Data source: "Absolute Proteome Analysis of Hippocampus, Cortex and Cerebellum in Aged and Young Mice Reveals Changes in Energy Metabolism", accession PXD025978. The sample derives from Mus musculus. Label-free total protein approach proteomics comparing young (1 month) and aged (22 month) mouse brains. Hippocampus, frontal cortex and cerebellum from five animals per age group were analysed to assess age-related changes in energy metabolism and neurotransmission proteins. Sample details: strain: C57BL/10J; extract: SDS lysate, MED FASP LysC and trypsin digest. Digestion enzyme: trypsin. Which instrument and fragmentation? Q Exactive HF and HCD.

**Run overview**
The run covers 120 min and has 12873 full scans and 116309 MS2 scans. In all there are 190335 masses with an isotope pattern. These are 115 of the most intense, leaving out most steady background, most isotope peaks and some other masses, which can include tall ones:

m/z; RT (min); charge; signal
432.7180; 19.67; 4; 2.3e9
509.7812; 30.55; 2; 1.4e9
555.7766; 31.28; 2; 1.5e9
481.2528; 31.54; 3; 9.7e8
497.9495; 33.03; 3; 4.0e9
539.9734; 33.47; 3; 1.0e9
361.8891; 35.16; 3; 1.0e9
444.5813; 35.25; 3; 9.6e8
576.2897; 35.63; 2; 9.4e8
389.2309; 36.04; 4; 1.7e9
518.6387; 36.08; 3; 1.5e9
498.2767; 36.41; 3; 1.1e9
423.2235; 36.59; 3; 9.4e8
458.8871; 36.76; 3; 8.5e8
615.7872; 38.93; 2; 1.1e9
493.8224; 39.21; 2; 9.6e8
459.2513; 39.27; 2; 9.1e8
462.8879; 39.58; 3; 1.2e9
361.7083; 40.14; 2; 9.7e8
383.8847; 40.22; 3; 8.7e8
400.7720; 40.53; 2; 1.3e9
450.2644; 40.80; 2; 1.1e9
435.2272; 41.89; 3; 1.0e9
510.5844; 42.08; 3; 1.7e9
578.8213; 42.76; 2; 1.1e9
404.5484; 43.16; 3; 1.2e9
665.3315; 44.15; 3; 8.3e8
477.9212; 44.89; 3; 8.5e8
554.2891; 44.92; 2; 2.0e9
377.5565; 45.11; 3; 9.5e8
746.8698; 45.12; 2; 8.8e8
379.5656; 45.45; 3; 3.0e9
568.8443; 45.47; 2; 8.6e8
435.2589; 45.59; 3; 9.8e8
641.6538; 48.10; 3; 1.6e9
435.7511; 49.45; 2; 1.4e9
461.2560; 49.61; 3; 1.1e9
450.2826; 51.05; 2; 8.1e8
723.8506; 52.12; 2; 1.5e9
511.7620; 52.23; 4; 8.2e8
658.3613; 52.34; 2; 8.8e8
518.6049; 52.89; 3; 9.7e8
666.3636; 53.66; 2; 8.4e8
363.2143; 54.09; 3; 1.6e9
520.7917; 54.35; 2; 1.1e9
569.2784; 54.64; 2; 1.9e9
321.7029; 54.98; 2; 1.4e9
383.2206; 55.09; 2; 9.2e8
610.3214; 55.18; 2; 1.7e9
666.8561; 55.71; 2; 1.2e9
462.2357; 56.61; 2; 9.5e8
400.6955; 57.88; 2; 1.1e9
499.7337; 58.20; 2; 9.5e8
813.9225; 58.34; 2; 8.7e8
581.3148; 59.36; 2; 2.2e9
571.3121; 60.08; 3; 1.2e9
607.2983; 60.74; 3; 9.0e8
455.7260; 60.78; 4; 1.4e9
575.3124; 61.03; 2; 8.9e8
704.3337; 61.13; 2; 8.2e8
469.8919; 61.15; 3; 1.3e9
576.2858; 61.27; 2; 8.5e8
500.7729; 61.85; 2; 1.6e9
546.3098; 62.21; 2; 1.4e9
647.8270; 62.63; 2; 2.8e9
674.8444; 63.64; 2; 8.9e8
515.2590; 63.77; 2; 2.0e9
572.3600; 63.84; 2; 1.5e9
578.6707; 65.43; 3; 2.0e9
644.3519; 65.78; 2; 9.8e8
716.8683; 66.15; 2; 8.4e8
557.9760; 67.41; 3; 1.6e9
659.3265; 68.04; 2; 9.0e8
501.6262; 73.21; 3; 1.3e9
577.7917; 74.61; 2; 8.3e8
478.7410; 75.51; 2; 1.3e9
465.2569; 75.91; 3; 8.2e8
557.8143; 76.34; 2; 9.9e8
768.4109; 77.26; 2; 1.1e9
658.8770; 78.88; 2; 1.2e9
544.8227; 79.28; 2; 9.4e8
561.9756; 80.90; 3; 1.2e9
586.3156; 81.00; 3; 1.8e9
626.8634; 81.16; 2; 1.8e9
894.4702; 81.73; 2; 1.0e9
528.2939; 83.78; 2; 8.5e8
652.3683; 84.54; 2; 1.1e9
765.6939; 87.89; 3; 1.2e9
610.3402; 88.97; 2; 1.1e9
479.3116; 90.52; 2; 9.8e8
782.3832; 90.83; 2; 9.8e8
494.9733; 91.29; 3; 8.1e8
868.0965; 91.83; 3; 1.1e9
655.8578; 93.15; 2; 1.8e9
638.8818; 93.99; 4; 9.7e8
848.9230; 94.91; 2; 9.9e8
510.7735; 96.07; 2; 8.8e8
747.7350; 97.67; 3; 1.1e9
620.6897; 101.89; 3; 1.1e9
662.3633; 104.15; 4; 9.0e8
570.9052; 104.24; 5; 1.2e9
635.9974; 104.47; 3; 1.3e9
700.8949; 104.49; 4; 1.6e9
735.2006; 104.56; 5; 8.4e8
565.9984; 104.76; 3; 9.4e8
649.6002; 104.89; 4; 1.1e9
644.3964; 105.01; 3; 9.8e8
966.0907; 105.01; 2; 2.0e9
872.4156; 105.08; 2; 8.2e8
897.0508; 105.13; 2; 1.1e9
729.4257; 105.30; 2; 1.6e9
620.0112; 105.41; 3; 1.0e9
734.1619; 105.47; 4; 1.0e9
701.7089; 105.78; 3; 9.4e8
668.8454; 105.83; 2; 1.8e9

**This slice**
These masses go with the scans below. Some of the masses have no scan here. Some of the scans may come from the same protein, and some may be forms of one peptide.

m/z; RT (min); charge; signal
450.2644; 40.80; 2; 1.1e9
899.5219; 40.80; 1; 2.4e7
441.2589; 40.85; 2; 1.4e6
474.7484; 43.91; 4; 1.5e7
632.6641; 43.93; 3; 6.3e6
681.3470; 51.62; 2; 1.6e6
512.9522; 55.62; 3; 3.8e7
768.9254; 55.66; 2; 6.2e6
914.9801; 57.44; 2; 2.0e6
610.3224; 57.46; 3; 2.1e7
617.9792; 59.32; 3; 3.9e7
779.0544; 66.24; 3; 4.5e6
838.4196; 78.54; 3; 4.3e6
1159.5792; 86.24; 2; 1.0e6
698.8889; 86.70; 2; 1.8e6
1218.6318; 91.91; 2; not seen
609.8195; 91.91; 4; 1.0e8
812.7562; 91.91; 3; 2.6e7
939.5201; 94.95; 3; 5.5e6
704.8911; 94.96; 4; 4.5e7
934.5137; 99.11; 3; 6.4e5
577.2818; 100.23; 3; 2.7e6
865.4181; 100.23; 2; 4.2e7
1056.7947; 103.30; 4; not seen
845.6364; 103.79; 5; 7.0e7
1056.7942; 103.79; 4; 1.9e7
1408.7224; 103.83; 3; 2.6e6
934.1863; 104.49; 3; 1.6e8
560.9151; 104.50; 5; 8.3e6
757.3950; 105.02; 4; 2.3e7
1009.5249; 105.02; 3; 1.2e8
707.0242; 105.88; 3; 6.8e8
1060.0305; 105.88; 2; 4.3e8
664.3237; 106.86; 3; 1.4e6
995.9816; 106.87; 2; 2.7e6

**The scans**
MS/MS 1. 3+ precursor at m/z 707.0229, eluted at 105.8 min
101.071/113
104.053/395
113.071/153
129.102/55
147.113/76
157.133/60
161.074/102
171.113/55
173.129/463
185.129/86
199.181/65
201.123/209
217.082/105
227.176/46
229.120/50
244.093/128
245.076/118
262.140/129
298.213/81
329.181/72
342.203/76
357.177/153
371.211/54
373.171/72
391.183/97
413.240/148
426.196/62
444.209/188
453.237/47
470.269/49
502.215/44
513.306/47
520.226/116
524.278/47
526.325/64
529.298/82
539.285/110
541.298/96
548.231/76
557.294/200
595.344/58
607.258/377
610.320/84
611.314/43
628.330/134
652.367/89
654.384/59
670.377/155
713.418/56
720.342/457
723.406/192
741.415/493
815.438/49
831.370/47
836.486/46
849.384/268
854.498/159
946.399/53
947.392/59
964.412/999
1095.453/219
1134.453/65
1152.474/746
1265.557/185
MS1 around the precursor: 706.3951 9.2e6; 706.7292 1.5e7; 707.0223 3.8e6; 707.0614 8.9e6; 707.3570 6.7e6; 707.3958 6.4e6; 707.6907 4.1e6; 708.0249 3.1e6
Peptide: SLQDIIAILGMDELSEEDK - confident, 99%
From: ATP synthase F(1) complex catalytic subunit beta, mitochondrial (Atp5f1b, P56480)
Peaks accounted for: 147.113 y1; 262.140 y2; 391.183 y3; 520.226 y4; 607.258 y5; 720.342 y6; 849.384 y7; 964.412 y8; 1095.453 y9; 548.231 y9²⁺; 1152.474 y10; 1265.557 y11; 201.123 b2; 329.181 b3; 444.209 b4; 557.294 b5; 670.377 b6; 741.415 b7; 854.498 b8; 129.102 y1-H2O; 373.171 y3-H2O; 502.215 y4-H2O; 831.370 y7-H2O; 946.399 y8-H2O; 947.392 y8-NH3; 1134.453 y10-H2O; 426.196 b4-H2O; 539.285 b5-H2O; 652.367 b6-H2O; 723.406 b7-H2O; 836.486 b8-H2O; 173.129 a2; 529.298 a5; 713.418 a7; 157.133 internal-IA-CO; 171.113 internal-LG; 185.129 internal-IA; 199.181 internal-II-CO; 217.082 internal-SE; 227.176 internal-II; 229.120 internal-DI; 244.093 internal-QD; 245.076 internal-DE; 298.213 internal-IIA; 342.203 internal-DII; 357.177 internal-LQD; 413.240 internal-DIIA; 101.071 immonium Q; 104.053 immonium M

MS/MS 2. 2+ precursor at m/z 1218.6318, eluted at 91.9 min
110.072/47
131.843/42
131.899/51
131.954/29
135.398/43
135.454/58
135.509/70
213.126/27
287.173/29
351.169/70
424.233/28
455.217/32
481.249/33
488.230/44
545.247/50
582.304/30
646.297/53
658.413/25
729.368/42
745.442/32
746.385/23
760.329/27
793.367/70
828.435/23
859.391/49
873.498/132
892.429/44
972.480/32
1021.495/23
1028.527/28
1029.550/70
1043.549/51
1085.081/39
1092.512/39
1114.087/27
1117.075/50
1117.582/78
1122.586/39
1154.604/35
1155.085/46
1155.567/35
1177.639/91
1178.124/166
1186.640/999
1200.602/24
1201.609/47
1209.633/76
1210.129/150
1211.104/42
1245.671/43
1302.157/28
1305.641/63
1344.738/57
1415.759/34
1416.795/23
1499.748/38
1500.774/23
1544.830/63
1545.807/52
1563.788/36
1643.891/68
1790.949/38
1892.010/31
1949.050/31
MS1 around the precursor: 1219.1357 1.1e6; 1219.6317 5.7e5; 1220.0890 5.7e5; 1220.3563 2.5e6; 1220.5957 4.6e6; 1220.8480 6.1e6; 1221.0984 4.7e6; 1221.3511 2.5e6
Peptide: IQRFLSQPFQVAEVFTGHM[+15.9949]GK - confident, 99%
From: ATP synthase F(1) complex catalytic subunit beta, mitochondrial (Atp5f1b, P56480)
Peaks accounted for: 351.169 y3; 488.230 y4; 545.247 y5; 646.297 y6; 793.367 y7; 892.429 y8; 1021.495 y9; 1092.512 y10; 1563.788 y14; 658.413 b5; 745.442 b6; 873.498 b7; 1245.671 b10; 1344.738 b11; 1415.759 b12; 1544.830 b13; 1643.891 b14; 1790.949 b15; 1892.010 b16; 1949.050 b17; 1043.549 b18²⁺; 1117.075 b19²⁺; 287.173 y3-CH4SO; 424.233 y4-CH4SO; 481.249 y5-CH4SO; 582.304 y6-CH4SO; 729.368 y7-CH4SO; 828.435 y8-CH4SO; 1209.633 precursor-H2O²⁺; 1210.129 precursor-NH3²⁺; 110.072 immonium H; 1117.582 b19²⁺ 13C

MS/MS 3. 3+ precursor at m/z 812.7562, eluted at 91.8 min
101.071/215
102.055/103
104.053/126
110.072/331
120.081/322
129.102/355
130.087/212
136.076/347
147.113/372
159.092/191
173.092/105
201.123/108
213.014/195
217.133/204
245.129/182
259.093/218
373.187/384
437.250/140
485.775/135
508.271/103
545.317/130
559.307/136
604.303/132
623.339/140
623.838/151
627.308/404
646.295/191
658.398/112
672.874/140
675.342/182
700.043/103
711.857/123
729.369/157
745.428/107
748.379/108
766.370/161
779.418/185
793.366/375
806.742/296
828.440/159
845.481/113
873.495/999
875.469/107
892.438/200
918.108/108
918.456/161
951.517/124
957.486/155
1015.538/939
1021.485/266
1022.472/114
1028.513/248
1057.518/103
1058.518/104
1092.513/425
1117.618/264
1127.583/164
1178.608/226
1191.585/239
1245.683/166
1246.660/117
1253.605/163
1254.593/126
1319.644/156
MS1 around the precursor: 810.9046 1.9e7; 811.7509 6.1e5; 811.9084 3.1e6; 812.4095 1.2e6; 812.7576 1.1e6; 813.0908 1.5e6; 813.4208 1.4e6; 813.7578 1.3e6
Same neutral mass as scan 2, in a different charge state and at about the same time. Shared peaks include that scan's b6, b7, b10, y6, y7, y8, y9 and y10.
Peptide: IQRFLSQPFQVAEVFTGHM[+15.9949]GK - confident, 99%
From: ATP synthase F(1) complex catalytic subunit beta, mitochondrial (Atp5f1b, P56480)
Peaks accounted for: 147.113 y1; 646.295 y6; 793.366 y7; 892.438 y8; 1021.485 y9; 1092.513 y10; 1191.585 y11; 1319.644 y12; 545.317 b4; 658.398 b5; 745.428 b6; 873.495 b7; 437.250 b7²⁺; 485.775 b8²⁺; 1117.618 b9; 559.307 b9²⁺; 1245.683 b10; 623.339 b10²⁺; 672.874 b11²⁺; 129.102 y1-H2O; 130.087 y1-NH3; 729.369 y7-CH4SO; 828.440 y8-CH4SO; 1028.513 y10-CH4SO; 1127.583 y11-CH4SO; 806.742 precursor-H2O³⁺; 201.123 internal-LS; 217.133 internal-PF-CO; 245.129 internal-PF; 373.187 internal-QPF; 101.071 immonium Q; 102.055 immonium E; 104.053 immonium M; 110.072 immonium H; 120.081 immonium F; 623.838 b10²⁺ 13C

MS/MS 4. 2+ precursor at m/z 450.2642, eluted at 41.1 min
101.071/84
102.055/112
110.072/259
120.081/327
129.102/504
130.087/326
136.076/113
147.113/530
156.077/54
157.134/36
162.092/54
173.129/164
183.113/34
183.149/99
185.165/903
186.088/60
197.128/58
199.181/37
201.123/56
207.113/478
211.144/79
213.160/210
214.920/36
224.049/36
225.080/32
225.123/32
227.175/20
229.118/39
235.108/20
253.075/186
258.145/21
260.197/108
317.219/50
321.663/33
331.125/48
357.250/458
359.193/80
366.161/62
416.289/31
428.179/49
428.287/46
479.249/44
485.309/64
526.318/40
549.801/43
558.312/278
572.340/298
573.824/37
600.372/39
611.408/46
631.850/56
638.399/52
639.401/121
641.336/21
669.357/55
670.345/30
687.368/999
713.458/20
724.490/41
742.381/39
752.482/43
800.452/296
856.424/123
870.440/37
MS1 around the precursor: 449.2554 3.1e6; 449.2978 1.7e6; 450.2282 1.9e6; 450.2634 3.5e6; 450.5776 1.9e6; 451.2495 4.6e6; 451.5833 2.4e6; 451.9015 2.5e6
Peptide: VLDSGAPIK - confident, 99%
From: ATP synthase F(1) complex catalytic subunit beta, mitochondrial (Atp5f1b, P56480)
Peaks accounted for: 147.113 y1; 260.197 y2; 357.250 y3; 428.287 y4; 485.309 y5; 572.340 y6; 687.368 y7; 800.452 y8; 213.160 b2; 129.102 y1-H2O; 130.087 y1-NH3; 669.357 y7-H2O; 670.345 y7-NH3; 185.165 a2; 183.149 internal-PI-CO; 201.123 internal-LD-CO; 211.144 internal-PI; 229.118 internal-LD; 331.125 internal-DSGA

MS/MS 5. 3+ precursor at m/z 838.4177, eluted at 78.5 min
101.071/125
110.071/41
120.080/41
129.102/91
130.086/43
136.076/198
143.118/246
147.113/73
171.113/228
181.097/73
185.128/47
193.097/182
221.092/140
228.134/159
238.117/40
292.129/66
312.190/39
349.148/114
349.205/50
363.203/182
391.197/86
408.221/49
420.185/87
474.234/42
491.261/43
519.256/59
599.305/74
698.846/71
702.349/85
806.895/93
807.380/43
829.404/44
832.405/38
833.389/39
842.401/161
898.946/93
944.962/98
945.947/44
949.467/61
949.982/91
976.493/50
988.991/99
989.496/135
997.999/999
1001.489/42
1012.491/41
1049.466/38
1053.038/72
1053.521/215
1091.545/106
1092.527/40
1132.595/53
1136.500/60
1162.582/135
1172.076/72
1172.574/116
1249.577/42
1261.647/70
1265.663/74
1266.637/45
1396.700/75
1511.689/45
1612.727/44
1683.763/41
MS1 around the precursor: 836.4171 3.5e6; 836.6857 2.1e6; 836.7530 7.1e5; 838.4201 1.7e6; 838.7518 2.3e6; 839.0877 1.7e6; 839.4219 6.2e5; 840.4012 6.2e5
Peptide: AVGYQPTLATDMGTMQERITTTK - confident, 99%
From: ATP synthase F(1) complex catalytic subunit beta, mitochondrial (Atp5f1b, P56480)
Peaks accounted for: 147.113 y1; 349.205 y3; 1265.663 y11; 1396.700 y12; 698.846 y12²⁺; 806.895 y14²⁺; 842.401 y15²⁺; 898.946 y16²⁺; 949.467 y17²⁺; 997.999 y18²⁺; 1172.076 y21²⁺; 171.113 b2; 228.134 b3; 391.197 b4; 519.256 b5; 129.102 y1-H2O; 130.086 y1-NH3; 833.389 y15-H2O²⁺; 988.991 y18-H2O²⁺; 989.496 y18-NH3²⁺; 1053.038 y19-H2O²⁺; 1053.521 y19-NH3²⁺; 143.118 a2; 363.203 a4; 491.261 a5; 832.405 precursor-H2O³⁺; 185.128 internal-LA; 193.097 internal-GY-CO; 221.092 internal-GY; 292.129 internal-YQ; 312.190 internal-PTL; 349.148 internal-GYQ; 599.305 internal-PTLATD; 101.071 immonium Q; 136.076 immonium Y; 1172.574 y21²⁺ 13C

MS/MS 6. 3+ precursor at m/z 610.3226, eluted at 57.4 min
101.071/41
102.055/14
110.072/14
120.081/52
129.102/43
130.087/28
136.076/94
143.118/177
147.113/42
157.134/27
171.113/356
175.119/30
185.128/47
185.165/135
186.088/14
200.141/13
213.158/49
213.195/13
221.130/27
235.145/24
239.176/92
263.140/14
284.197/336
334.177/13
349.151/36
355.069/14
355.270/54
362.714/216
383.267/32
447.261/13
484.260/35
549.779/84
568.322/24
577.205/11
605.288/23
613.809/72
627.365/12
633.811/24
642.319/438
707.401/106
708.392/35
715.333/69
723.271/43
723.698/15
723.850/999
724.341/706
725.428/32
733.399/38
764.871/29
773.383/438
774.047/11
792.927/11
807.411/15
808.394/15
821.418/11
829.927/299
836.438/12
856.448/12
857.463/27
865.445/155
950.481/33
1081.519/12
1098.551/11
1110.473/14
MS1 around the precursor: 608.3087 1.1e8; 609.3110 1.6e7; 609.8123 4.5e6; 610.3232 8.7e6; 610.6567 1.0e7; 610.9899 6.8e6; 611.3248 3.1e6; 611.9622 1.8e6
Peptide: VALVYGQMNEPPGARAR - confident, 99%
From: ATP synthase F(1) complex catalytic subunit beta, mitochondrial (Atp5f1b, P56480)
Peaks accounted for: 175.119 y1; 627.365 y6; 362.714 y7²⁺; 484.260 y9²⁺; 1098.551 y10; 549.779 y10²⁺; 613.809 y11²⁺; 642.319 y12²⁺; 723.850 y13²⁺; 773.383 y14²⁺; 829.927 y15²⁺; 865.445 y16²⁺; 171.113 b2; 284.197 b3; 383.267 b4; 707.401 y7-NH3; 836.438 y8-NH3; 950.481 y9-NH3; 1081.519 y10-NH3; 605.288 y11-NH3²⁺; 633.811 y12-NH3²⁺; 715.333 y13-NH3²⁺; 764.871 y14-NH3²⁺; 821.418 y15-NH3²⁺; 856.448 y16-H2O²⁺; 143.118 a2; 355.270 a4; 157.134 internal-AL-CO; 185.128 internal-AL; 186.088 internal-GQ; 235.145 internal-VY-CO; 263.140 internal-VY; 349.151 internal-YGQ; 447.261 internal-ALVY; 101.071 immonium Q; 102.055 immonium E; 136.076 immonium Y

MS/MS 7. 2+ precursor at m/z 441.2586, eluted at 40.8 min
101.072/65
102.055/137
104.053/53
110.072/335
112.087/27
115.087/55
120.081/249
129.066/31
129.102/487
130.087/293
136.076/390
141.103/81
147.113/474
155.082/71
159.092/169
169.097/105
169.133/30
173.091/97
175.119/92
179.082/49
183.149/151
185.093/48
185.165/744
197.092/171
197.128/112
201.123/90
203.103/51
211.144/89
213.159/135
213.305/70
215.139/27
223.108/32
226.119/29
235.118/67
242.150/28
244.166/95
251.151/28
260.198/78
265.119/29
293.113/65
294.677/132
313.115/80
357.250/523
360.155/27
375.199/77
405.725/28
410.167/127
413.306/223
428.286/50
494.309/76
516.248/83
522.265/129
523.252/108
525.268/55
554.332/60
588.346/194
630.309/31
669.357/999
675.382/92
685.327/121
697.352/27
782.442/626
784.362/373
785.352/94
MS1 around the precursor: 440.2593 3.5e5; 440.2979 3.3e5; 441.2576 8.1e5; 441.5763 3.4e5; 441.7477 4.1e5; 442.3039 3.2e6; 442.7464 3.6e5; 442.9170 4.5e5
Relative to scan 4, this peptide measures about 18.01 Da lighter. Shared peaks include that scan's b2, y1, y2, y3 and y4. Shifted by that mass: scan 4's y6 to 554.332, y7 to 669.357, y8 to 782.442.
Peptide: VLDS[-18.0106]GAPIK - possible, 60%; or VLD[-18.0106]SGAPIK - unlikely, 30%
The peaks do not settle the modification site.
From: ATP synthase F(1) complex catalytic subunit beta, mitochondrial (Atp5f1b, P56480)
Peaks accounted for (top candidate): 147.113 y1; 260.198 y2; 357.250 y3; 428.286 y4; 554.332 y6; 669.357 y7; 782.442 y8; 213.159 b2; 525.268 b6; 129.102 y1-H2O; 130.087 y1-NH3; 185.165 a2; 101.072 internal-GA-CO; 129.066 internal-GA; 141.103 internal-AP-CO; 169.097 internal-AP; 183.149 internal-PI-CO; 211.144 internal-PI; 226.119 internal-GAP; 313.115 internal-DS[-18.0106]GA

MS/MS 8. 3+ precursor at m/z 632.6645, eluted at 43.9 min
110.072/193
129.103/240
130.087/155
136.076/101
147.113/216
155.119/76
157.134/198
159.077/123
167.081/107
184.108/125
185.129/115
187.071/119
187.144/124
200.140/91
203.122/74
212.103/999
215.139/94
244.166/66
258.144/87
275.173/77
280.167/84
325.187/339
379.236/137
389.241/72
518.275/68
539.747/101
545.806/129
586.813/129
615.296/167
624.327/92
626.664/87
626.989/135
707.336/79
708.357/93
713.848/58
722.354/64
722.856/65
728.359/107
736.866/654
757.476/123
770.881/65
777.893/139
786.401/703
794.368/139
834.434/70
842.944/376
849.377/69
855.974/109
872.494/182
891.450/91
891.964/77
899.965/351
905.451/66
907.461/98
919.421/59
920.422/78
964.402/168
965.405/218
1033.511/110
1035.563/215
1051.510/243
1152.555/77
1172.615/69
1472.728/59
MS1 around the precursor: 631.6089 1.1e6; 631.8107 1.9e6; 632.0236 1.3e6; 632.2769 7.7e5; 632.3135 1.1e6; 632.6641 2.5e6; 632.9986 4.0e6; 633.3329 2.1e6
Peptide: PNIVGNEHYDVARGVQK - confident, 99%
From: ATP synthase F(1) complex catalytic subunit beta, mitochondrial (Atp5f1b, P56480)
Peaks accounted for: 147.113 y1; 275.173 y2; 757.476 y7; 379.236 y7²⁺; 872.494 y8; 1035.563 y9; 1172.615 y10; 586.813 y10²⁺; 708.357 y12²⁺; 1472.728 y13; 736.866 y13²⁺; 786.401 y14²⁺; 842.944 y15²⁺; 899.965 y16²⁺; 212.103 b2; 325.187 b3; 129.103 y1-H2O; 130.087 y1-NH3; 258.144 y2-NH3; 728.359 y13-NH3²⁺; 777.893 y14-NH3²⁺; 834.434 y15-NH3²⁺; 891.450 y16-NH3²⁺; 707.336 b7-NH3; 184.108 a2; 626.664 precursor-H2O³⁺; 626.989 precursor-NH3³⁺; 110.072 immonium H; 136.076 immonium Y

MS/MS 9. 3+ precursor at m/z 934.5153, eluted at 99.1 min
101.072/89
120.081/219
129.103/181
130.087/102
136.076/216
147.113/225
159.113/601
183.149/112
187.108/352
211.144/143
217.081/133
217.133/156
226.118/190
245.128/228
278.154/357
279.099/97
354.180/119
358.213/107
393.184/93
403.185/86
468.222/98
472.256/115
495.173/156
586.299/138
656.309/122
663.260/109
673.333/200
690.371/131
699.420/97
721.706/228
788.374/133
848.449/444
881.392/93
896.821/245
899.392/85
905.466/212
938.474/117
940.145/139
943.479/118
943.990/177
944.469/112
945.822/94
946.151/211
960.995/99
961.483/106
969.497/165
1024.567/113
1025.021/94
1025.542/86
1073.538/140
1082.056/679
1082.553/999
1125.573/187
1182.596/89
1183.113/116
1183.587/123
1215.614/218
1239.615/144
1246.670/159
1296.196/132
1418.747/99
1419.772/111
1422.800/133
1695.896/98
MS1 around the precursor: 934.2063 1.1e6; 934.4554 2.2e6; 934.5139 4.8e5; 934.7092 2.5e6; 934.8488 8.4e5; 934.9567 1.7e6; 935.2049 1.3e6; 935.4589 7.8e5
Peptide: IPVGPETLGRIMN[+0.9840]VIGEPIDERGPIK - possible, 55%; or another sequence or form - possible, 45%
From: ATP synthase F(1) complex catalytic subunit beta, mitochondrial (Atp5f1b, P56480), if the peptide is right
Peaks accounted for: 147.113 y1; 699.420 y6; 1024.567 y9; 1422.800 y13; 1246.670 y23²⁺; 1296.196 y24²⁺; 896.821 y25³⁺; 211.144 b2; 690.371 b13²⁺; 129.103 y1-H2O; 130.087 y1-NH3; 183.149 a2

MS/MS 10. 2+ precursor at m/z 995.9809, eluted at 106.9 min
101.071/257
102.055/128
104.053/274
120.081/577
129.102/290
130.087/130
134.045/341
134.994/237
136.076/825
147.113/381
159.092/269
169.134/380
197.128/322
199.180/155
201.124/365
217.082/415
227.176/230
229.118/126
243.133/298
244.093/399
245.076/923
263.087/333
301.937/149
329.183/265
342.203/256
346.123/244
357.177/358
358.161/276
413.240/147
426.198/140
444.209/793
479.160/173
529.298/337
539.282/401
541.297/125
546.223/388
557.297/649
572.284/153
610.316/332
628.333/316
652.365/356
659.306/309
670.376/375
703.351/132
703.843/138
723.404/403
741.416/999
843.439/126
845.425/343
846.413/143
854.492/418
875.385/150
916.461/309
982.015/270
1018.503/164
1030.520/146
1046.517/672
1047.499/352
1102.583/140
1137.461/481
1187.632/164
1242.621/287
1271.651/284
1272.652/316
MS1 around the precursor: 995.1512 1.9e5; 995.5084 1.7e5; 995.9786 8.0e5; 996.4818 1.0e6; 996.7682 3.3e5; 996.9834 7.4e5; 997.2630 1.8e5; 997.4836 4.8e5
Relative to scan 1, this peptide measures about 128.10 Da lighter. The peaks in common include scan 1's b2, b3, b4, b5, b6, b7 and b8. Moved by the same mass: that scan's y2 to 134.045 (y1 here), y3 to 263.087 (y2 here), y5 to 479.160 (y4 here), y11 to 1137.461 (y10 here).
Peptide: SLQDIIAILGMDELSEED - confident, 99%
From: ATP synthase F(1) complex catalytic subunit beta, mitochondrial (Atp5f1b, P56480)
Peaks accounted for: 134.045 y1; 263.087 y2; 479.160 y4; 1137.461 y10; 201.124 b2; 329.183 b3; 444.209 b4; 557.297 b5; 670.376 b6; 741.416 b7; 854.492 b8; 245.076 y2-H2O; 426.198 b4-H2O; 539.282 b5-H2O; 652.365 b6-H2O; 723.404 b7-H2O; 529.298 a5; 342.203 internal-DII; 346.123 internal-SEE; 357.177 internal-LQD; 358.161 internal-DEL; 413.240 internal-DIIA; 101.071 immonium Q; 102.055 immonium E; 104.053 immonium M

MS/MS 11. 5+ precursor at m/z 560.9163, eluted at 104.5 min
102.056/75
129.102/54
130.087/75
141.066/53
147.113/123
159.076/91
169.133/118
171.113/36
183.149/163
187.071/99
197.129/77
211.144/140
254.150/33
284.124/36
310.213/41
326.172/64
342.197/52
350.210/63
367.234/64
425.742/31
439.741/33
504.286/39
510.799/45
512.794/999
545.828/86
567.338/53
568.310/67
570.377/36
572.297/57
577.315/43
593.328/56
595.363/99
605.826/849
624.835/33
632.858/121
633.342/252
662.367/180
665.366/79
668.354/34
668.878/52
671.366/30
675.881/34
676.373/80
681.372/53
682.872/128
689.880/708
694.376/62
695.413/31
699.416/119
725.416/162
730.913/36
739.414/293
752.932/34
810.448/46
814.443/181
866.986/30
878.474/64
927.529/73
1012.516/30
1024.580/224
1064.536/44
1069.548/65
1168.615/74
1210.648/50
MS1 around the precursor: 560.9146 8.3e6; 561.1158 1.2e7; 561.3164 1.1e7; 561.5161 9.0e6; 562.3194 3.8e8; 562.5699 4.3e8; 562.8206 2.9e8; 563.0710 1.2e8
Peptide: IPVGPETLGRIMNVIGEPIDERGPIK - confident, 98%
From: ATP synthase F(1) complex catalytic subunit beta, mitochondrial (Atp5f1b, P56480)
Peaks accounted for: 147.113 y1; 570.377 y5; 699.416 y6; 350.210 y6²⁺; 814.443 y7; 927.529 y8; 1024.580 y9; 512.794 y9²⁺; 342.197 y9³⁺; 577.315 y10²⁺; 1210.648 y11; 605.826 y11²⁺; 662.367 y12²⁺; 665.366 y18³⁺; 211.144 b2; 310.213 b3; 367.234 b4; 593.328 b6; 694.376 b7; 510.799 b10²⁺; 567.338 b11²⁺; 632.858 b12²⁺; 689.880 b13²⁺; 739.414 b14²⁺; 129.102 y1-H2O; 130.087 y1-NH3; 568.310 y10-H2O²⁺; 676.373 b7-H2O; 681.372 b13-NH3²⁺; 183.149 a2; 159.076 internal-GE-CO; 169.133 internal-PV-CO; 171.113 internal-LG; 187.071 internal-GE; 197.129 internal-PV; 254.150 internal-PVG; 284.124 internal-GPE; 326.172 internal-PID; 102.056 immonium E

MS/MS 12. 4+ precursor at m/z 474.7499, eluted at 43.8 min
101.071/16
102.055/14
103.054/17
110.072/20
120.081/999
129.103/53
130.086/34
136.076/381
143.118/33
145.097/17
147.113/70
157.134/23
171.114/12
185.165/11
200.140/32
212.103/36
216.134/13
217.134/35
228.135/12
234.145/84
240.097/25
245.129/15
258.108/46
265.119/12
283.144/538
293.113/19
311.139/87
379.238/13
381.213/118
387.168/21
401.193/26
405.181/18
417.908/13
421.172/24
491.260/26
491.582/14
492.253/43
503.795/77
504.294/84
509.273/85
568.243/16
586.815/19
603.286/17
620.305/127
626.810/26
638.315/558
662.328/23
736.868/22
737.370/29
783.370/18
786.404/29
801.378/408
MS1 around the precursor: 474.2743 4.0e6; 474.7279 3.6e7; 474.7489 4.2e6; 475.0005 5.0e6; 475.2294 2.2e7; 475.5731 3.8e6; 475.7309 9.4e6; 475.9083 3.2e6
The same neutral mass as scan 8, at another charge and at about the same time. The peaks in common include that scan's b2, y1, y7²⁺, y10²⁺, y13²⁺ and y14²⁺.
Peptide: PNIVGNEHYDVARGVQK - likely, 80%; or another sequence or form - unlikely, 20%
From: ATP synthase F(1) complex catalytic subunit beta, mitochondrial (Atp5f1b, P56480), if the peptide is right
Peaks accounted for: 147.113 y1; 216.134 y4²⁺; 379.238 y7²⁺; 586.815 y10²⁺; 736.868 y13²⁺; 491.582 y13³⁺; 786.404 y14²⁺; 212.103 b2; 129.103 y1-H2O; 130.086 y1-NH3; 509.273 y9-H2O²⁺; 101.071 immonium Q; 102.055 immonium E; 110.072 immonium H; 136.076 immonium Y; 737.370 y13²⁺ 13C

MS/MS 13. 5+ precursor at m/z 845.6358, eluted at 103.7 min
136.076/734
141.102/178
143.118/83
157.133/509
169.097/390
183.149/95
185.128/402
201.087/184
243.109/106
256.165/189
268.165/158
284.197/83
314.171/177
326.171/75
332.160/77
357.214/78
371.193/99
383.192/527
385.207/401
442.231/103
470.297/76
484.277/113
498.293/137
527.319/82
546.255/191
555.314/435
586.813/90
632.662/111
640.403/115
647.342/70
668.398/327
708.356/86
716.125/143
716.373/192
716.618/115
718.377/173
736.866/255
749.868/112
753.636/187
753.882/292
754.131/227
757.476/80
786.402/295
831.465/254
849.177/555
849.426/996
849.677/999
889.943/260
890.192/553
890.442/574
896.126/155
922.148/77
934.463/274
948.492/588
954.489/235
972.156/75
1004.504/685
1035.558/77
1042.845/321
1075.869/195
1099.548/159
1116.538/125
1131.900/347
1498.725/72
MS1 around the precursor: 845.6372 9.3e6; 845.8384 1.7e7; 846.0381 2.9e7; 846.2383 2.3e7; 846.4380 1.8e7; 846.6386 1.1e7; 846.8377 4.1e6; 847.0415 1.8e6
Relative to scan 8, the neutral mass is about 2328.17 Da heavier. Shared peaks include scan 8's y7, y9, y10²⁺, y12²⁺, y13²⁺ and y14²⁺.
Peptide: AIAELGIYPAVDPLDSTSRIMDPNIVGNEHYDVARGVQK - confident, 99%
From: ATP synthase F(1) complex catalytic subunit beta, mitochondrial (Atp5f1b, P56480)
Peaks accounted for: 757.476 y7; 1035.558 y9; 586.813 y10²⁺; 708.356 y12²⁺; 736.866 y13²⁺; 786.402 y14²⁺; 948.492 y17²⁺; 632.662 y17³⁺; 896.126 y24³⁺; 934.463 y25³⁺; 972.156 y26³⁺; 1004.504 y27³⁺; 1042.845 y28³⁺; 1075.869 y29³⁺; 1099.548 y30³⁺; 1131.900 y31³⁺; 185.128 b2; 256.165 b3; 385.207 b4; 498.293 b5; 555.314 b6; 668.398 b7; 831.465 b8; 357.214 y3-NH3; 157.133 a2; 470.297 a5; 527.319 a6; 640.403 a7; 141.102 internal-PA-CO; 169.097 internal-PA; 201.087 internal-AE; 268.165 internal-PAV; 284.197 internal-LGI; 314.171 internal-IAE; 326.171 internal-DPL; 332.160 internal-YPA; 371.193 internal-AELG; 383.192 internal-PAVD; 136.076 immonium Y

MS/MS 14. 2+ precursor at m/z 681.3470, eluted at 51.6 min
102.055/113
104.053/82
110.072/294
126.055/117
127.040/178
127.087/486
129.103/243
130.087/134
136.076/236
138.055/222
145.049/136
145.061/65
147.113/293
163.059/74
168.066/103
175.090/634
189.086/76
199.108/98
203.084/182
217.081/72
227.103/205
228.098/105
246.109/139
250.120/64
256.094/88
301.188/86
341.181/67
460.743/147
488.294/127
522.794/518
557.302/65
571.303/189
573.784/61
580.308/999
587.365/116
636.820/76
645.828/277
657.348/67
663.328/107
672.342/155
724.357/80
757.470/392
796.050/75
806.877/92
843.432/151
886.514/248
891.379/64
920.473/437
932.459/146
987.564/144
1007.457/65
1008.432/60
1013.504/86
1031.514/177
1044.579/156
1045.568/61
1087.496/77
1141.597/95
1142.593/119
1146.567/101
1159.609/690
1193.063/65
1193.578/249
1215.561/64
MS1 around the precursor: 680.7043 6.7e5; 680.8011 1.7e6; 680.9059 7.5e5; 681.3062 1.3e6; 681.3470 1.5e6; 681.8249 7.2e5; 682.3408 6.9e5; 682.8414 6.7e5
Peptide: AMDGTEGLVRGQK - confident, 99%
From: ATP synthase F(1) complex catalytic subunit beta, mitochondrial (Atp5f1b, P56480)
Peaks accounted for: 147.113 y1; 488.294 y4; 587.365 y5; 757.470 y7; 886.514 y8; 987.564 y9; 1044.579 y10; 522.794 y10²⁺; 1159.609 y11; 580.308 y11²⁺; 645.828 y12²⁺; 203.084 b2; 129.103 y1-H2O; 130.087 y1-NH3; 1141.597 y11-H2O; 571.303 y11-H2O²⁺; 636.820 y12-H2O²⁺; 175.090 a2; 672.342 precursor-H2O²⁺; 102.055 immonium E; 104.053 immonium M; 1142.593 y11-H2O 13C

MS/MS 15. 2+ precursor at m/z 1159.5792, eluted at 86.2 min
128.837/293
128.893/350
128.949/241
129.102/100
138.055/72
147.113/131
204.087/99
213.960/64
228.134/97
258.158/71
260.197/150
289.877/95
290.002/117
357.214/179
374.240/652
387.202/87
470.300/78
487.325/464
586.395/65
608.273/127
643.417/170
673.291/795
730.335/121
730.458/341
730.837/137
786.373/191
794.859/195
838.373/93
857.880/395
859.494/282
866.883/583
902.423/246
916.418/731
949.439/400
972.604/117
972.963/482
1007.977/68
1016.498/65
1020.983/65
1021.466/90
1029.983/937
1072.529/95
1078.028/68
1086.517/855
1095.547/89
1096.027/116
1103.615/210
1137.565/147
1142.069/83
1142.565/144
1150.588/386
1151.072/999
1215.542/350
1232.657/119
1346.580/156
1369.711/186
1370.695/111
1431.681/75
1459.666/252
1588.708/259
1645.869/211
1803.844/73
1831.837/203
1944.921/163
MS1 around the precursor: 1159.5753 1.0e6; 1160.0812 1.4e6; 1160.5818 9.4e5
Peptide: TREGNDLYHEMIESGVINLK - confident, 99%
From: ATP synthase F(1) complex catalytic subunit beta, mitochondrial (Atp5f1b, P56480)
Peaks accounted for: 147.113 y1; 260.197 y2; 374.240 y3; 487.325 y4; 586.395 y5; 643.417 y6; 859.494 y8; 1103.615 y10; 1232.657 y11; 1369.711 y12; 1645.869 y14; 258.158 b2; 387.202 b3; 673.291 b6; 786.373 b7; 949.439 b8; 1215.542 b10; 608.273 b10²⁺; 1346.580 b11; 1459.666 b12; 730.335 b12²⁺; 1588.708 b13; 794.859 b13²⁺; 838.373 b14²⁺; 866.883 b15²⁺; 1831.837 b16; 916.418 b16²⁺; 1944.921 b17; 972.963 b17²⁺; 1029.983 b18²⁺; 129.102 y1-H2O; 357.214 y3-NH3; 470.300 y4-NH3; 857.880 b15-H2O²⁺; 1020.983 b18-H2O²⁺; 1021.466 b18-NH3²⁺; 1803.844 a16; 1151.072 precursor-NH3²⁺; 228.134 internal-IN; 730.837 b12²⁺ 13C

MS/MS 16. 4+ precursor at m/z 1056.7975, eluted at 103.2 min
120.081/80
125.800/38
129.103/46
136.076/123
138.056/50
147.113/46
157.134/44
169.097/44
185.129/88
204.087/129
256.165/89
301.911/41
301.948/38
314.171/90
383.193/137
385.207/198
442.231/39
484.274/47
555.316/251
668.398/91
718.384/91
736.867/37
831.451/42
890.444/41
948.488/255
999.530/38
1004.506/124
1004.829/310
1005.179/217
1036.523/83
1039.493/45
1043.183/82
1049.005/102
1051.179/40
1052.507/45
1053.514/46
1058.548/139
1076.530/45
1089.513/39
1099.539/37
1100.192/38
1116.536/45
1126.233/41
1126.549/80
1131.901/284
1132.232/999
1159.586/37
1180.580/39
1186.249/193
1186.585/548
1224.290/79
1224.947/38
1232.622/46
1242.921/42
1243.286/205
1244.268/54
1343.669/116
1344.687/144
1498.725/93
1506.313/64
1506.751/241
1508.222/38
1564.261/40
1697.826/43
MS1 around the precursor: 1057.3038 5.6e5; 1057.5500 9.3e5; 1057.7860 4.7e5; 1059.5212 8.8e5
The same neutral mass as scan 13, in a different charge state. Shared peaks include scan 13's b6, b7, b8, y13²⁺, y17²⁺, y27³⁺, y30³⁺ and y31³⁺.
Peptide: AIAELGIYPAVDPLDSTSRIMDPNIVGNEHYDVARGVQK - probable, 90%
From: ATP synthase F(1) complex catalytic subunit beta, mitochondrial (Atp5f1b, P56480)
Peaks accounted for: 147.113 y1; 736.867 y13²⁺; 948.488 y17²⁺; 1343.669 y24²⁺; 1004.506 y27³⁺; 1099.539 y30³⁺; 1131.901 y31³⁺; 1186.249 y32³⁺; 185.129 b2; 256.165 b3; 385.207 b4; 555.316 b6; 668.398 b7; 831.451 b8; 129.103 y1-H2O; 157.134 a2; 314.171 internal-IAE; 383.193 internal-PAVD; 136.076 immonium Y; 1132.232 y31³⁺ 13C; 1186.585 y32³⁺ 13C

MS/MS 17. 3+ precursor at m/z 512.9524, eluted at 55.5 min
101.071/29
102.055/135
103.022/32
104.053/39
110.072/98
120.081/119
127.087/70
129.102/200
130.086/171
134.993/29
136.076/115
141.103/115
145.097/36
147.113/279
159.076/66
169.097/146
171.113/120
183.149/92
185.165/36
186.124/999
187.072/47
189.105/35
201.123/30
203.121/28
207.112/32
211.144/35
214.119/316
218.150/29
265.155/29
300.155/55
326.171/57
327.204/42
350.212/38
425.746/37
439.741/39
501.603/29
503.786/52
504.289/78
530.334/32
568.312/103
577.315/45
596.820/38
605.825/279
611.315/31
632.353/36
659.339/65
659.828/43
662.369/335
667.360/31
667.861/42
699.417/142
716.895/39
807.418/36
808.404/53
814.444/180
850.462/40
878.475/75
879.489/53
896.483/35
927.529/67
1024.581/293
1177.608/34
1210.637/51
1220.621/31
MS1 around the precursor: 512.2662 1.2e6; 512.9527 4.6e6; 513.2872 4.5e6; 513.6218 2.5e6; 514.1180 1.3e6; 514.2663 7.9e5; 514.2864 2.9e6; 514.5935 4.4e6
Compared with scan 11, this peptide measures about 1263.71 Da lighter. Recurring here: that scan's y6²⁺, y7, y8, y9, y10²⁺, y11, y11²⁺ and y12²⁺.
Peptide: NVIGEPIDERGPIK - confident, 99%
From: ATP synthase F(1) complex catalytic subunit beta, mitochondrial (Atp5f1b, P56480)
Peaks accounted for: 147.113 y1; 699.417 y6; 350.212 y6²⁺; 814.444 y7; 927.529 y8; 1024.581 y9; 577.315 y10²⁺; 1210.637 y11; 605.825 y11²⁺; 662.369 y12²⁺; 214.119 b2; 327.204 b3; 129.102 y1-H2O; 130.086 y1-NH3; 503.786 y9-H2O²⁺; 568.312 y10-H2O²⁺; 596.820 y11-H2O²⁺; 186.124 a2; 159.076 internal-GE-CO; 171.113 internal-IG; 183.149 internal-PI-CO; 187.072 internal-GE; 211.144 internal-PI; 300.155 internal-IGE; 326.171 internal-PID; 611.315 internal-PIDER; 102.055 immonium E

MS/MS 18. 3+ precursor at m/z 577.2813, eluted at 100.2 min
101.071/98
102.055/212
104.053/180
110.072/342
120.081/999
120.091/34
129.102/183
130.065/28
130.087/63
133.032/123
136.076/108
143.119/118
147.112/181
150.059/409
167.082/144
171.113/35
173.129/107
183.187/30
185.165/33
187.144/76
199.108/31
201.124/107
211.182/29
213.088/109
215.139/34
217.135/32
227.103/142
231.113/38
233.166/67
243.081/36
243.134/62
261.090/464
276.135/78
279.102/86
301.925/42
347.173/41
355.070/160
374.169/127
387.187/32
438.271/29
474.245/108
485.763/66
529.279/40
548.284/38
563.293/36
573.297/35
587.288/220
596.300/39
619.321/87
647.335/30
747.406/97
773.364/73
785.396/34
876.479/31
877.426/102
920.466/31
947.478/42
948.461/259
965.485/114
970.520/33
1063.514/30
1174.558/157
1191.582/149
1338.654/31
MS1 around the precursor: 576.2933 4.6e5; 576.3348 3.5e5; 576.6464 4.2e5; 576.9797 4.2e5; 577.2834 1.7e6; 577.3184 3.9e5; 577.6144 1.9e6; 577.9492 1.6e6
Peptide: QFAPIHAEAPEFIEM - confident, 99%
From: ATP synthase F(1) complex catalytic subunit beta, mitochondrial (Atp5f1b, P56480)
Peaks accounted for: 150.059 y1; 279.102 y2; 276.135 b2; 347.173 b3; 965.485 b9; 1191.582 b11; 596.300 b11²⁺; 1338.654 b12; 261.090 y2-H2O; 877.426 b8-NH3; 947.478 b9-H2O; 948.461 b9-NH3; 474.245 b9-H2O²⁺; 1174.558 b11-NH3; 587.288 b11-H2O²⁺; 101.071 a1; 199.108 internal-PE-CO; 215.139 internal-IE-CO; 227.103 internal-PE; 243.134 internal-IE; 548.284 internal-PIHAE; 619.321 internal-PIHAEA; 102.055 immonium E; 104.053 immonium M; 110.072 immonium H; 120.081 immonium F

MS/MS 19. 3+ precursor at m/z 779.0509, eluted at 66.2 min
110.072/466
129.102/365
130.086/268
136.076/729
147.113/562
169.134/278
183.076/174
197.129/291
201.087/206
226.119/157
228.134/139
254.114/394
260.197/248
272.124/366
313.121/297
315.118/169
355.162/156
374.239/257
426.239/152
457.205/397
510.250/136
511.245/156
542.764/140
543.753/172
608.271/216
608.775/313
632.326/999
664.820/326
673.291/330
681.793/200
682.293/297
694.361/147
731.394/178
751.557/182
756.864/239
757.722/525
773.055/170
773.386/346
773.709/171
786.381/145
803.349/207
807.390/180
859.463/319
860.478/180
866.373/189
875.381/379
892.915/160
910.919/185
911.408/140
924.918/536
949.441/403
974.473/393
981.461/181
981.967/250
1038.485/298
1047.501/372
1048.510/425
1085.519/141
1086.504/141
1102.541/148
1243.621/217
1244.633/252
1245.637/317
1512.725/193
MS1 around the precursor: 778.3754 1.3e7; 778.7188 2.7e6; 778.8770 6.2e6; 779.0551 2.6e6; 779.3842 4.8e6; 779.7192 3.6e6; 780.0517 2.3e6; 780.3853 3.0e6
Peptide: unassigned

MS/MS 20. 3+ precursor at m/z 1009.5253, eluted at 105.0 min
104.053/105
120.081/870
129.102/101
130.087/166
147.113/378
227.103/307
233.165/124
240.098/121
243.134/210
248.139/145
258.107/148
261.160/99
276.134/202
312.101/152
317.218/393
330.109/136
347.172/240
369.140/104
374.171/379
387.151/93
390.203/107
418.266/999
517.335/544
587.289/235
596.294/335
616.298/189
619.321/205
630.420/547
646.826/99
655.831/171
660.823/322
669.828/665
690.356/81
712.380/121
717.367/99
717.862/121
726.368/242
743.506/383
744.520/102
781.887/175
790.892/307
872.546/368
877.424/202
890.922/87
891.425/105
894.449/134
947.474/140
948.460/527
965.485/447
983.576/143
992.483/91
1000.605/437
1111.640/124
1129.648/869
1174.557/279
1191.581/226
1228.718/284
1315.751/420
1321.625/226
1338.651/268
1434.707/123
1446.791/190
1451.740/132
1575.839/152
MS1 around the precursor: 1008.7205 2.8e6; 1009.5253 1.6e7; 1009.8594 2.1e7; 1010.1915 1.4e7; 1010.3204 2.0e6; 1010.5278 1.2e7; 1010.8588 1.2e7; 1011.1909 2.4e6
Compared with scan 18, the neutral mass is about 1296.73 Da heavier. Shared peaks include scan 18's b2, b3, b9, b11, b11²⁺ and b12. Shifted by that mass: scan 18's y1 to 1446.791 (y13 here), y2 to 1575.839 (y14 here).
Peptide: QFAPIHAEAPEFIEMSVEQEILVTGIK - confident, 99%
From: ATP synthase F(1) complex catalytic subunit beta, mitochondrial (Atp5f1b, P56480)
Peaks accounted for: 147.113 y1; 317.218 y3; 418.266 y4; 517.335 y5; 630.420 y6; 743.506 y7; 872.546 y8; 1000.605 y9; 1129.648 y10; 1228.718 y11; 1315.751 y12; 1446.791 y13; 1575.839 y14; 276.134 b2; 347.172 b3; 894.449 b8; 965.485 b9; 1191.581 b11; 596.294 b11²⁺; 1338.651 b12; 669.828 b12²⁺; 1451.740 b13; 726.368 b13²⁺; 790.892 b14²⁺; 129.102 y1-H2O; 130.087 y1-NH3; 983.576 y9-NH3; 1111.640 y10-H2O; 877.424 b8-NH3; 947.474 b9-H2O; 948.460 b9-NH3; 1174.557 b11-NH3; 587.289 b11-H2O²⁺; 1321.625 b12-NH3; 660.823 b12-H2O²⁺; 1434.707 b13-NH3; 717.367 b13-H2O²⁺; 717.862 b13-NH3²⁺; 781.887 b14-H2O²⁺; 890.922 b16-H2O²⁺; 248.139 a2; 227.103 internal-PE; 233.165 internal-FI-CO; 240.098 internal-EQ-H2O; 243.134 internal-IE; 258.107 internal-EQ; 261.160 internal-FI; 369.140 internal-EQE-H2O; 374.171 internal-PEF; 387.151 internal-EQE; 390.203 internal-EFI; 616.298 internal-PEFIE; 619.321 internal-PIHAEA; 104.053 immonium M; 120.081 immonium F; 891.425 b16-H2O²⁺ 13C

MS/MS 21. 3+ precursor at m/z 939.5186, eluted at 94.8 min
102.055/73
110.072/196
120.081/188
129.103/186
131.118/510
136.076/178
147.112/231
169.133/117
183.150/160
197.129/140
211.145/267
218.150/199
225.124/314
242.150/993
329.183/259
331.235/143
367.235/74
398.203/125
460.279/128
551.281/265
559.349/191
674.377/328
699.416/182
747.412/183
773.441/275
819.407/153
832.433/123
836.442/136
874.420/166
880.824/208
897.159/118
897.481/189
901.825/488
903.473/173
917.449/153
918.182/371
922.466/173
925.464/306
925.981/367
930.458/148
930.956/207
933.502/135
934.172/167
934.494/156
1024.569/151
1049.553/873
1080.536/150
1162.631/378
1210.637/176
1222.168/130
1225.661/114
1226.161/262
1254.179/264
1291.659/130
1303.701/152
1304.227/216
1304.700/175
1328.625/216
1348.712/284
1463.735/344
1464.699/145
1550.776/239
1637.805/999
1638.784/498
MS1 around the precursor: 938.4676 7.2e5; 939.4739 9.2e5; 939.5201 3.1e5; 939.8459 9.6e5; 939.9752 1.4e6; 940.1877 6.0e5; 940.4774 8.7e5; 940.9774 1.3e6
Against scan 11, the neutral mass is about 15.99 Da heavier. Shared peaks include that scan's b2, b4, y1, y6, y9 and y11. Shifted by that mass, divided by the ion's charge: that scan's b14²⁺ to 747.412.
Peptide: IPVGPETLGRIM[+15.9949]NVIGEPIDERGPIK - probable, 90%
From: ATP synthase F(1) complex catalytic subunit beta, mitochondrial (Atp5f1b, P56480)
Peaks accounted for: 147.112 y1; 699.416 y6; 1024.569 y9; 1210.637 y11; 1225.661 y22²⁺; 1254.179 y23²⁺; 1303.701 y24²⁺; 901.825 y25³⁺; 211.145 b2; 367.235 b4; 747.412 b14²⁺; 129.103 y1-H2O; 1222.168 y23-CH4SO²⁺; 183.150 a2; 918.182 precursor-CH4SO³⁺; 933.502 precursor-H2O³⁺; 102.055 immonium E; 1226.161 y22²⁺ 13C
Apparently also in the isolation window: LQSSDGEIFEVDVEIAK, 2+, precursor 939.98. Ions: 218.150 y2; 242.150 b2; 329.183 b3; 331.235 y3; 460.279 y4; 559.349 y5; 674.377 y6; 773.441 y7; 1049.553 y9; 1162.631 y10; 1463.735 y13

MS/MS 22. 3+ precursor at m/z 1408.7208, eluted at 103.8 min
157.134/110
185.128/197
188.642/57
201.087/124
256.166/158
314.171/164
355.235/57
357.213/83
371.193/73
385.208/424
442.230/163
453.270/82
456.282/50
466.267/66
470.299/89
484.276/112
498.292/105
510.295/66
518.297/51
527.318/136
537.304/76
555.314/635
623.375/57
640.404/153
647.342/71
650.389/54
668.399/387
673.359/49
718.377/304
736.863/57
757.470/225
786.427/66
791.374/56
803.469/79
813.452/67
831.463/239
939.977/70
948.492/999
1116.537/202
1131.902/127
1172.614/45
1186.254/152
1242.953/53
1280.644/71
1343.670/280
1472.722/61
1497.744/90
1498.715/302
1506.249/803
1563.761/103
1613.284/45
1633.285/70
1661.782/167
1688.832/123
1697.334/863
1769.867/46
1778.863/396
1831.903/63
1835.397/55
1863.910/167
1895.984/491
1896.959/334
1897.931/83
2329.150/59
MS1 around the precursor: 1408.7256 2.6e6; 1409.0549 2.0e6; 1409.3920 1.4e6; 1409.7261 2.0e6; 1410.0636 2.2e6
Same neutral mass as scan 13, at another charge and at about the same time. Shared peaks include that scan's b4, b5, b6, b7, b8, y7, y13²⁺ and y17²⁺.
Peptide: AIAELGIYPAVDPLDSTSRIMDPNIVGNEHYDVARGVQK - probable, 90%
From: ATP synthase F(1) complex catalytic subunit beta, mitochondrial (Atp5f1b, P56480)
Peaks accounted for: 757.470 y7; 1172.614 y10; 1472.722 y13; 736.863 y13²⁺; 1895.984 y17; 948.492 y17²⁺; 1343.670 y24²⁺; 1506.249 y27²⁺; 1563.761 y28²⁺; 1613.284 y29²⁺; 1697.334 y31²⁺; 1778.863 y32²⁺; 1835.397 y33²⁺; 1863.910 y34²⁺; 185.128 b2; 256.166 b3; 385.208 b4; 498.292 b5; 555.314 b6; 668.399 b7; 831.463 b8; 2329.150 b22; 357.213 y3-NH3; 939.977 y17-NH3²⁺; 1497.744 y27-NH3²⁺; 1688.832 y31-NH3²⁺; 1769.867 y32-H2O²⁺; 537.304 b6-H2O; 650.389 b7-H2O; 813.452 b8-H2O; 157.134 a2; 470.299 a5; 527.318 a6; 640.404 a7; 803.469 a8; 201.087 internal-AE; 314.171 internal-IAE; 371.193 internal-AELG

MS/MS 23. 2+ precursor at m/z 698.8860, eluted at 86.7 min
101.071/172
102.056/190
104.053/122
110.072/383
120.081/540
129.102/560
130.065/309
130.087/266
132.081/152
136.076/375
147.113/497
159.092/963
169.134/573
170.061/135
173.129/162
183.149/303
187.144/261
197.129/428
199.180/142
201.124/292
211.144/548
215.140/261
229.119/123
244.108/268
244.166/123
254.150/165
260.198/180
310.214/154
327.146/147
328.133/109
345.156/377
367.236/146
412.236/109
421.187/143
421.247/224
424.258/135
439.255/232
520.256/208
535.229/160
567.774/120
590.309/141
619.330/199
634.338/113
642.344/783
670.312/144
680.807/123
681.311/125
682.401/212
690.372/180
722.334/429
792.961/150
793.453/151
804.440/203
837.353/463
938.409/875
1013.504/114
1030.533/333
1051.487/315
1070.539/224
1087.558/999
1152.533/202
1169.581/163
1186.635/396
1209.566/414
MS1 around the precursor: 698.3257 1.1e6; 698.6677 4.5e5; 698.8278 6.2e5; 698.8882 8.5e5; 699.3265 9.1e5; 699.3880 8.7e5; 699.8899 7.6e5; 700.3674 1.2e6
Compared with scan 11, the neutral mass is about 1403.79 Da lighter. Recurring here: scan 11's b2, b3 and b4.
Peptide: IPVGPETLGRIMN - confident, 99%
From: ATP synthase F(1) complex catalytic subunit beta, mitochondrial (Atp5f1b, P56480)
Peaks accounted for: 590.309 y5; 804.440 y7; 1030.533 y9; 1087.558 y10; 1186.635 y11; 642.344 y12²⁺; 211.144 b2; 310.214 b3; 367.236 b4; 1013.504 y9-NH3; 1070.539 y10-NH3; 183.149 a2; 690.372 precursor-NH3²⁺; 254.150 internal-PVG; 102.056 immonium E; 104.053 immonium M

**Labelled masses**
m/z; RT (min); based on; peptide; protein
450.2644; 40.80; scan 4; VLDSGAPIK; Atp5f1b
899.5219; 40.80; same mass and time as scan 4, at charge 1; VLDSGAPIK; Atp5f1b
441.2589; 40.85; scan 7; VLDS[-18.0106]GAPIK (site uncertain); Atp5f1b
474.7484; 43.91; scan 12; PNIVGNEHYDVARGVQK (uncertain); Atp5f1b, if the peptide is right
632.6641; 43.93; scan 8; PNIVGNEHYDVARGVQK; Atp5f1b
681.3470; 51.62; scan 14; AMDGTEGLVRGQK; Atp5f1b
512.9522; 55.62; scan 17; NVIGEPIDERGPIK; Atp5f1b
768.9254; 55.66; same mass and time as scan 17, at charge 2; NVIGEPIDERGPIK; Atp5f1b
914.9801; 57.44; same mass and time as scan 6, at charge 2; VALVYGQMNEPPGARAR; Atp5f1b
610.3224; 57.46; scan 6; VALVYGQMNEPPGARAR; Atp5f1b
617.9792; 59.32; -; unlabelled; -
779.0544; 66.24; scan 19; unlabelled; -
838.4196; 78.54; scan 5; AVGYQPTLATDMGTMQERITTTK; Atp5f1b
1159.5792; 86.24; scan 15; TREGNDLYHEMIESGVINLK; Atp5f1b
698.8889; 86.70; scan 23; IPVGPETLGRIMN; Atp5f1b
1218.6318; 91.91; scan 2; IQRFLSQPFQVAEVFTGHM[+15.9949]GK; Atp5f1b
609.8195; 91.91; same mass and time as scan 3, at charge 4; IQRFLSQPFQVAEVFTGHM[+15.9949]GK; Atp5f1b
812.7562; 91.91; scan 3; IQRFLSQPFQVAEVFTGHM[+15.9949]GK; Atp5f1b
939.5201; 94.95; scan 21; IPVGPETLGRIM[+15.9949]NVIGEPIDERGPIK; Atp5f1b
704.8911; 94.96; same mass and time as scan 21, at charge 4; IPVGPETLGRIM[+15.9949]NVIGEPIDERGPIK; Atp5f1b
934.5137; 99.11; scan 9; IPVGPETLGRIMN[+0.9840]VIGEPIDERGPIK (uncertain); Atp5f1b, if the peptide is right
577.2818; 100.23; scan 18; QFAPIHAEAPEFIEM; Atp5f1b
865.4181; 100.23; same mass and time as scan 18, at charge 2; QFAPIHAEAPEFIEM; Atp5f1b
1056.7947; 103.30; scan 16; AIAELGIYPAVDPLDSTSRIMDPNIVGNEHYDVARGVQK; Atp5f1b
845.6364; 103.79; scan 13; AIAELGIYPAVDPLDSTSRIMDPNIVGNEHYDVARGVQK; Atp5f1b
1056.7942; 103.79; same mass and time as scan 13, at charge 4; AIAELGIYPAVDPLDSTSRIMDPNIVGNEHYDVARGVQK; Atp5f1b
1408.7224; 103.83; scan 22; AIAELGIYPAVDPLDSTSRIMDPNIVGNEHYDVARGVQK; Atp5f1b
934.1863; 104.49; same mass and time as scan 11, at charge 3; IPVGPETLGRIMNVIGEPIDERGPIK; Atp5f1b
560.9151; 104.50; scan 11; IPVGPETLGRIMNVIGEPIDERGPIK; Atp5f1b
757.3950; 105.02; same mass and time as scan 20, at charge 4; QFAPIHAEAPEFIEMSVEQEILVTGIK; Atp5f1b
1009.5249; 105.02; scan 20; QFAPIHAEAPEFIEMSVEQEILVTGIK; Atp5f1b
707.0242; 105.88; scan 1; SLQDIIAILGMDELSEEDK; Atp5f1b
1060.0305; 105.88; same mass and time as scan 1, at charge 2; SLQDIIAILGMDELSEEDK; Atp5f1b
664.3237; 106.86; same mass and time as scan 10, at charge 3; SLQDIIAILGMDELSEED; Atp5f1b
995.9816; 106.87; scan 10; SLQDIIAILGMDELSEED; Atp5f1b

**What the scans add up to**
- Scans 1, 2, 3, 4, 5, 6, 7, 8, 10, 11, 13, 14, 15, 16, 17, 18, 20, 21, 22 and 23: 15 peptides of ATP synthase F(1) complex catalytic subunit beta, mitochondrial (Atp5f1b, P56480). These scans cover residues 112-159, 162-188, 240-259, 265-281, 328-350, 388-426, 433-451 and 460-480 of its 529 residues. Scans 9 and 12 may belong here too.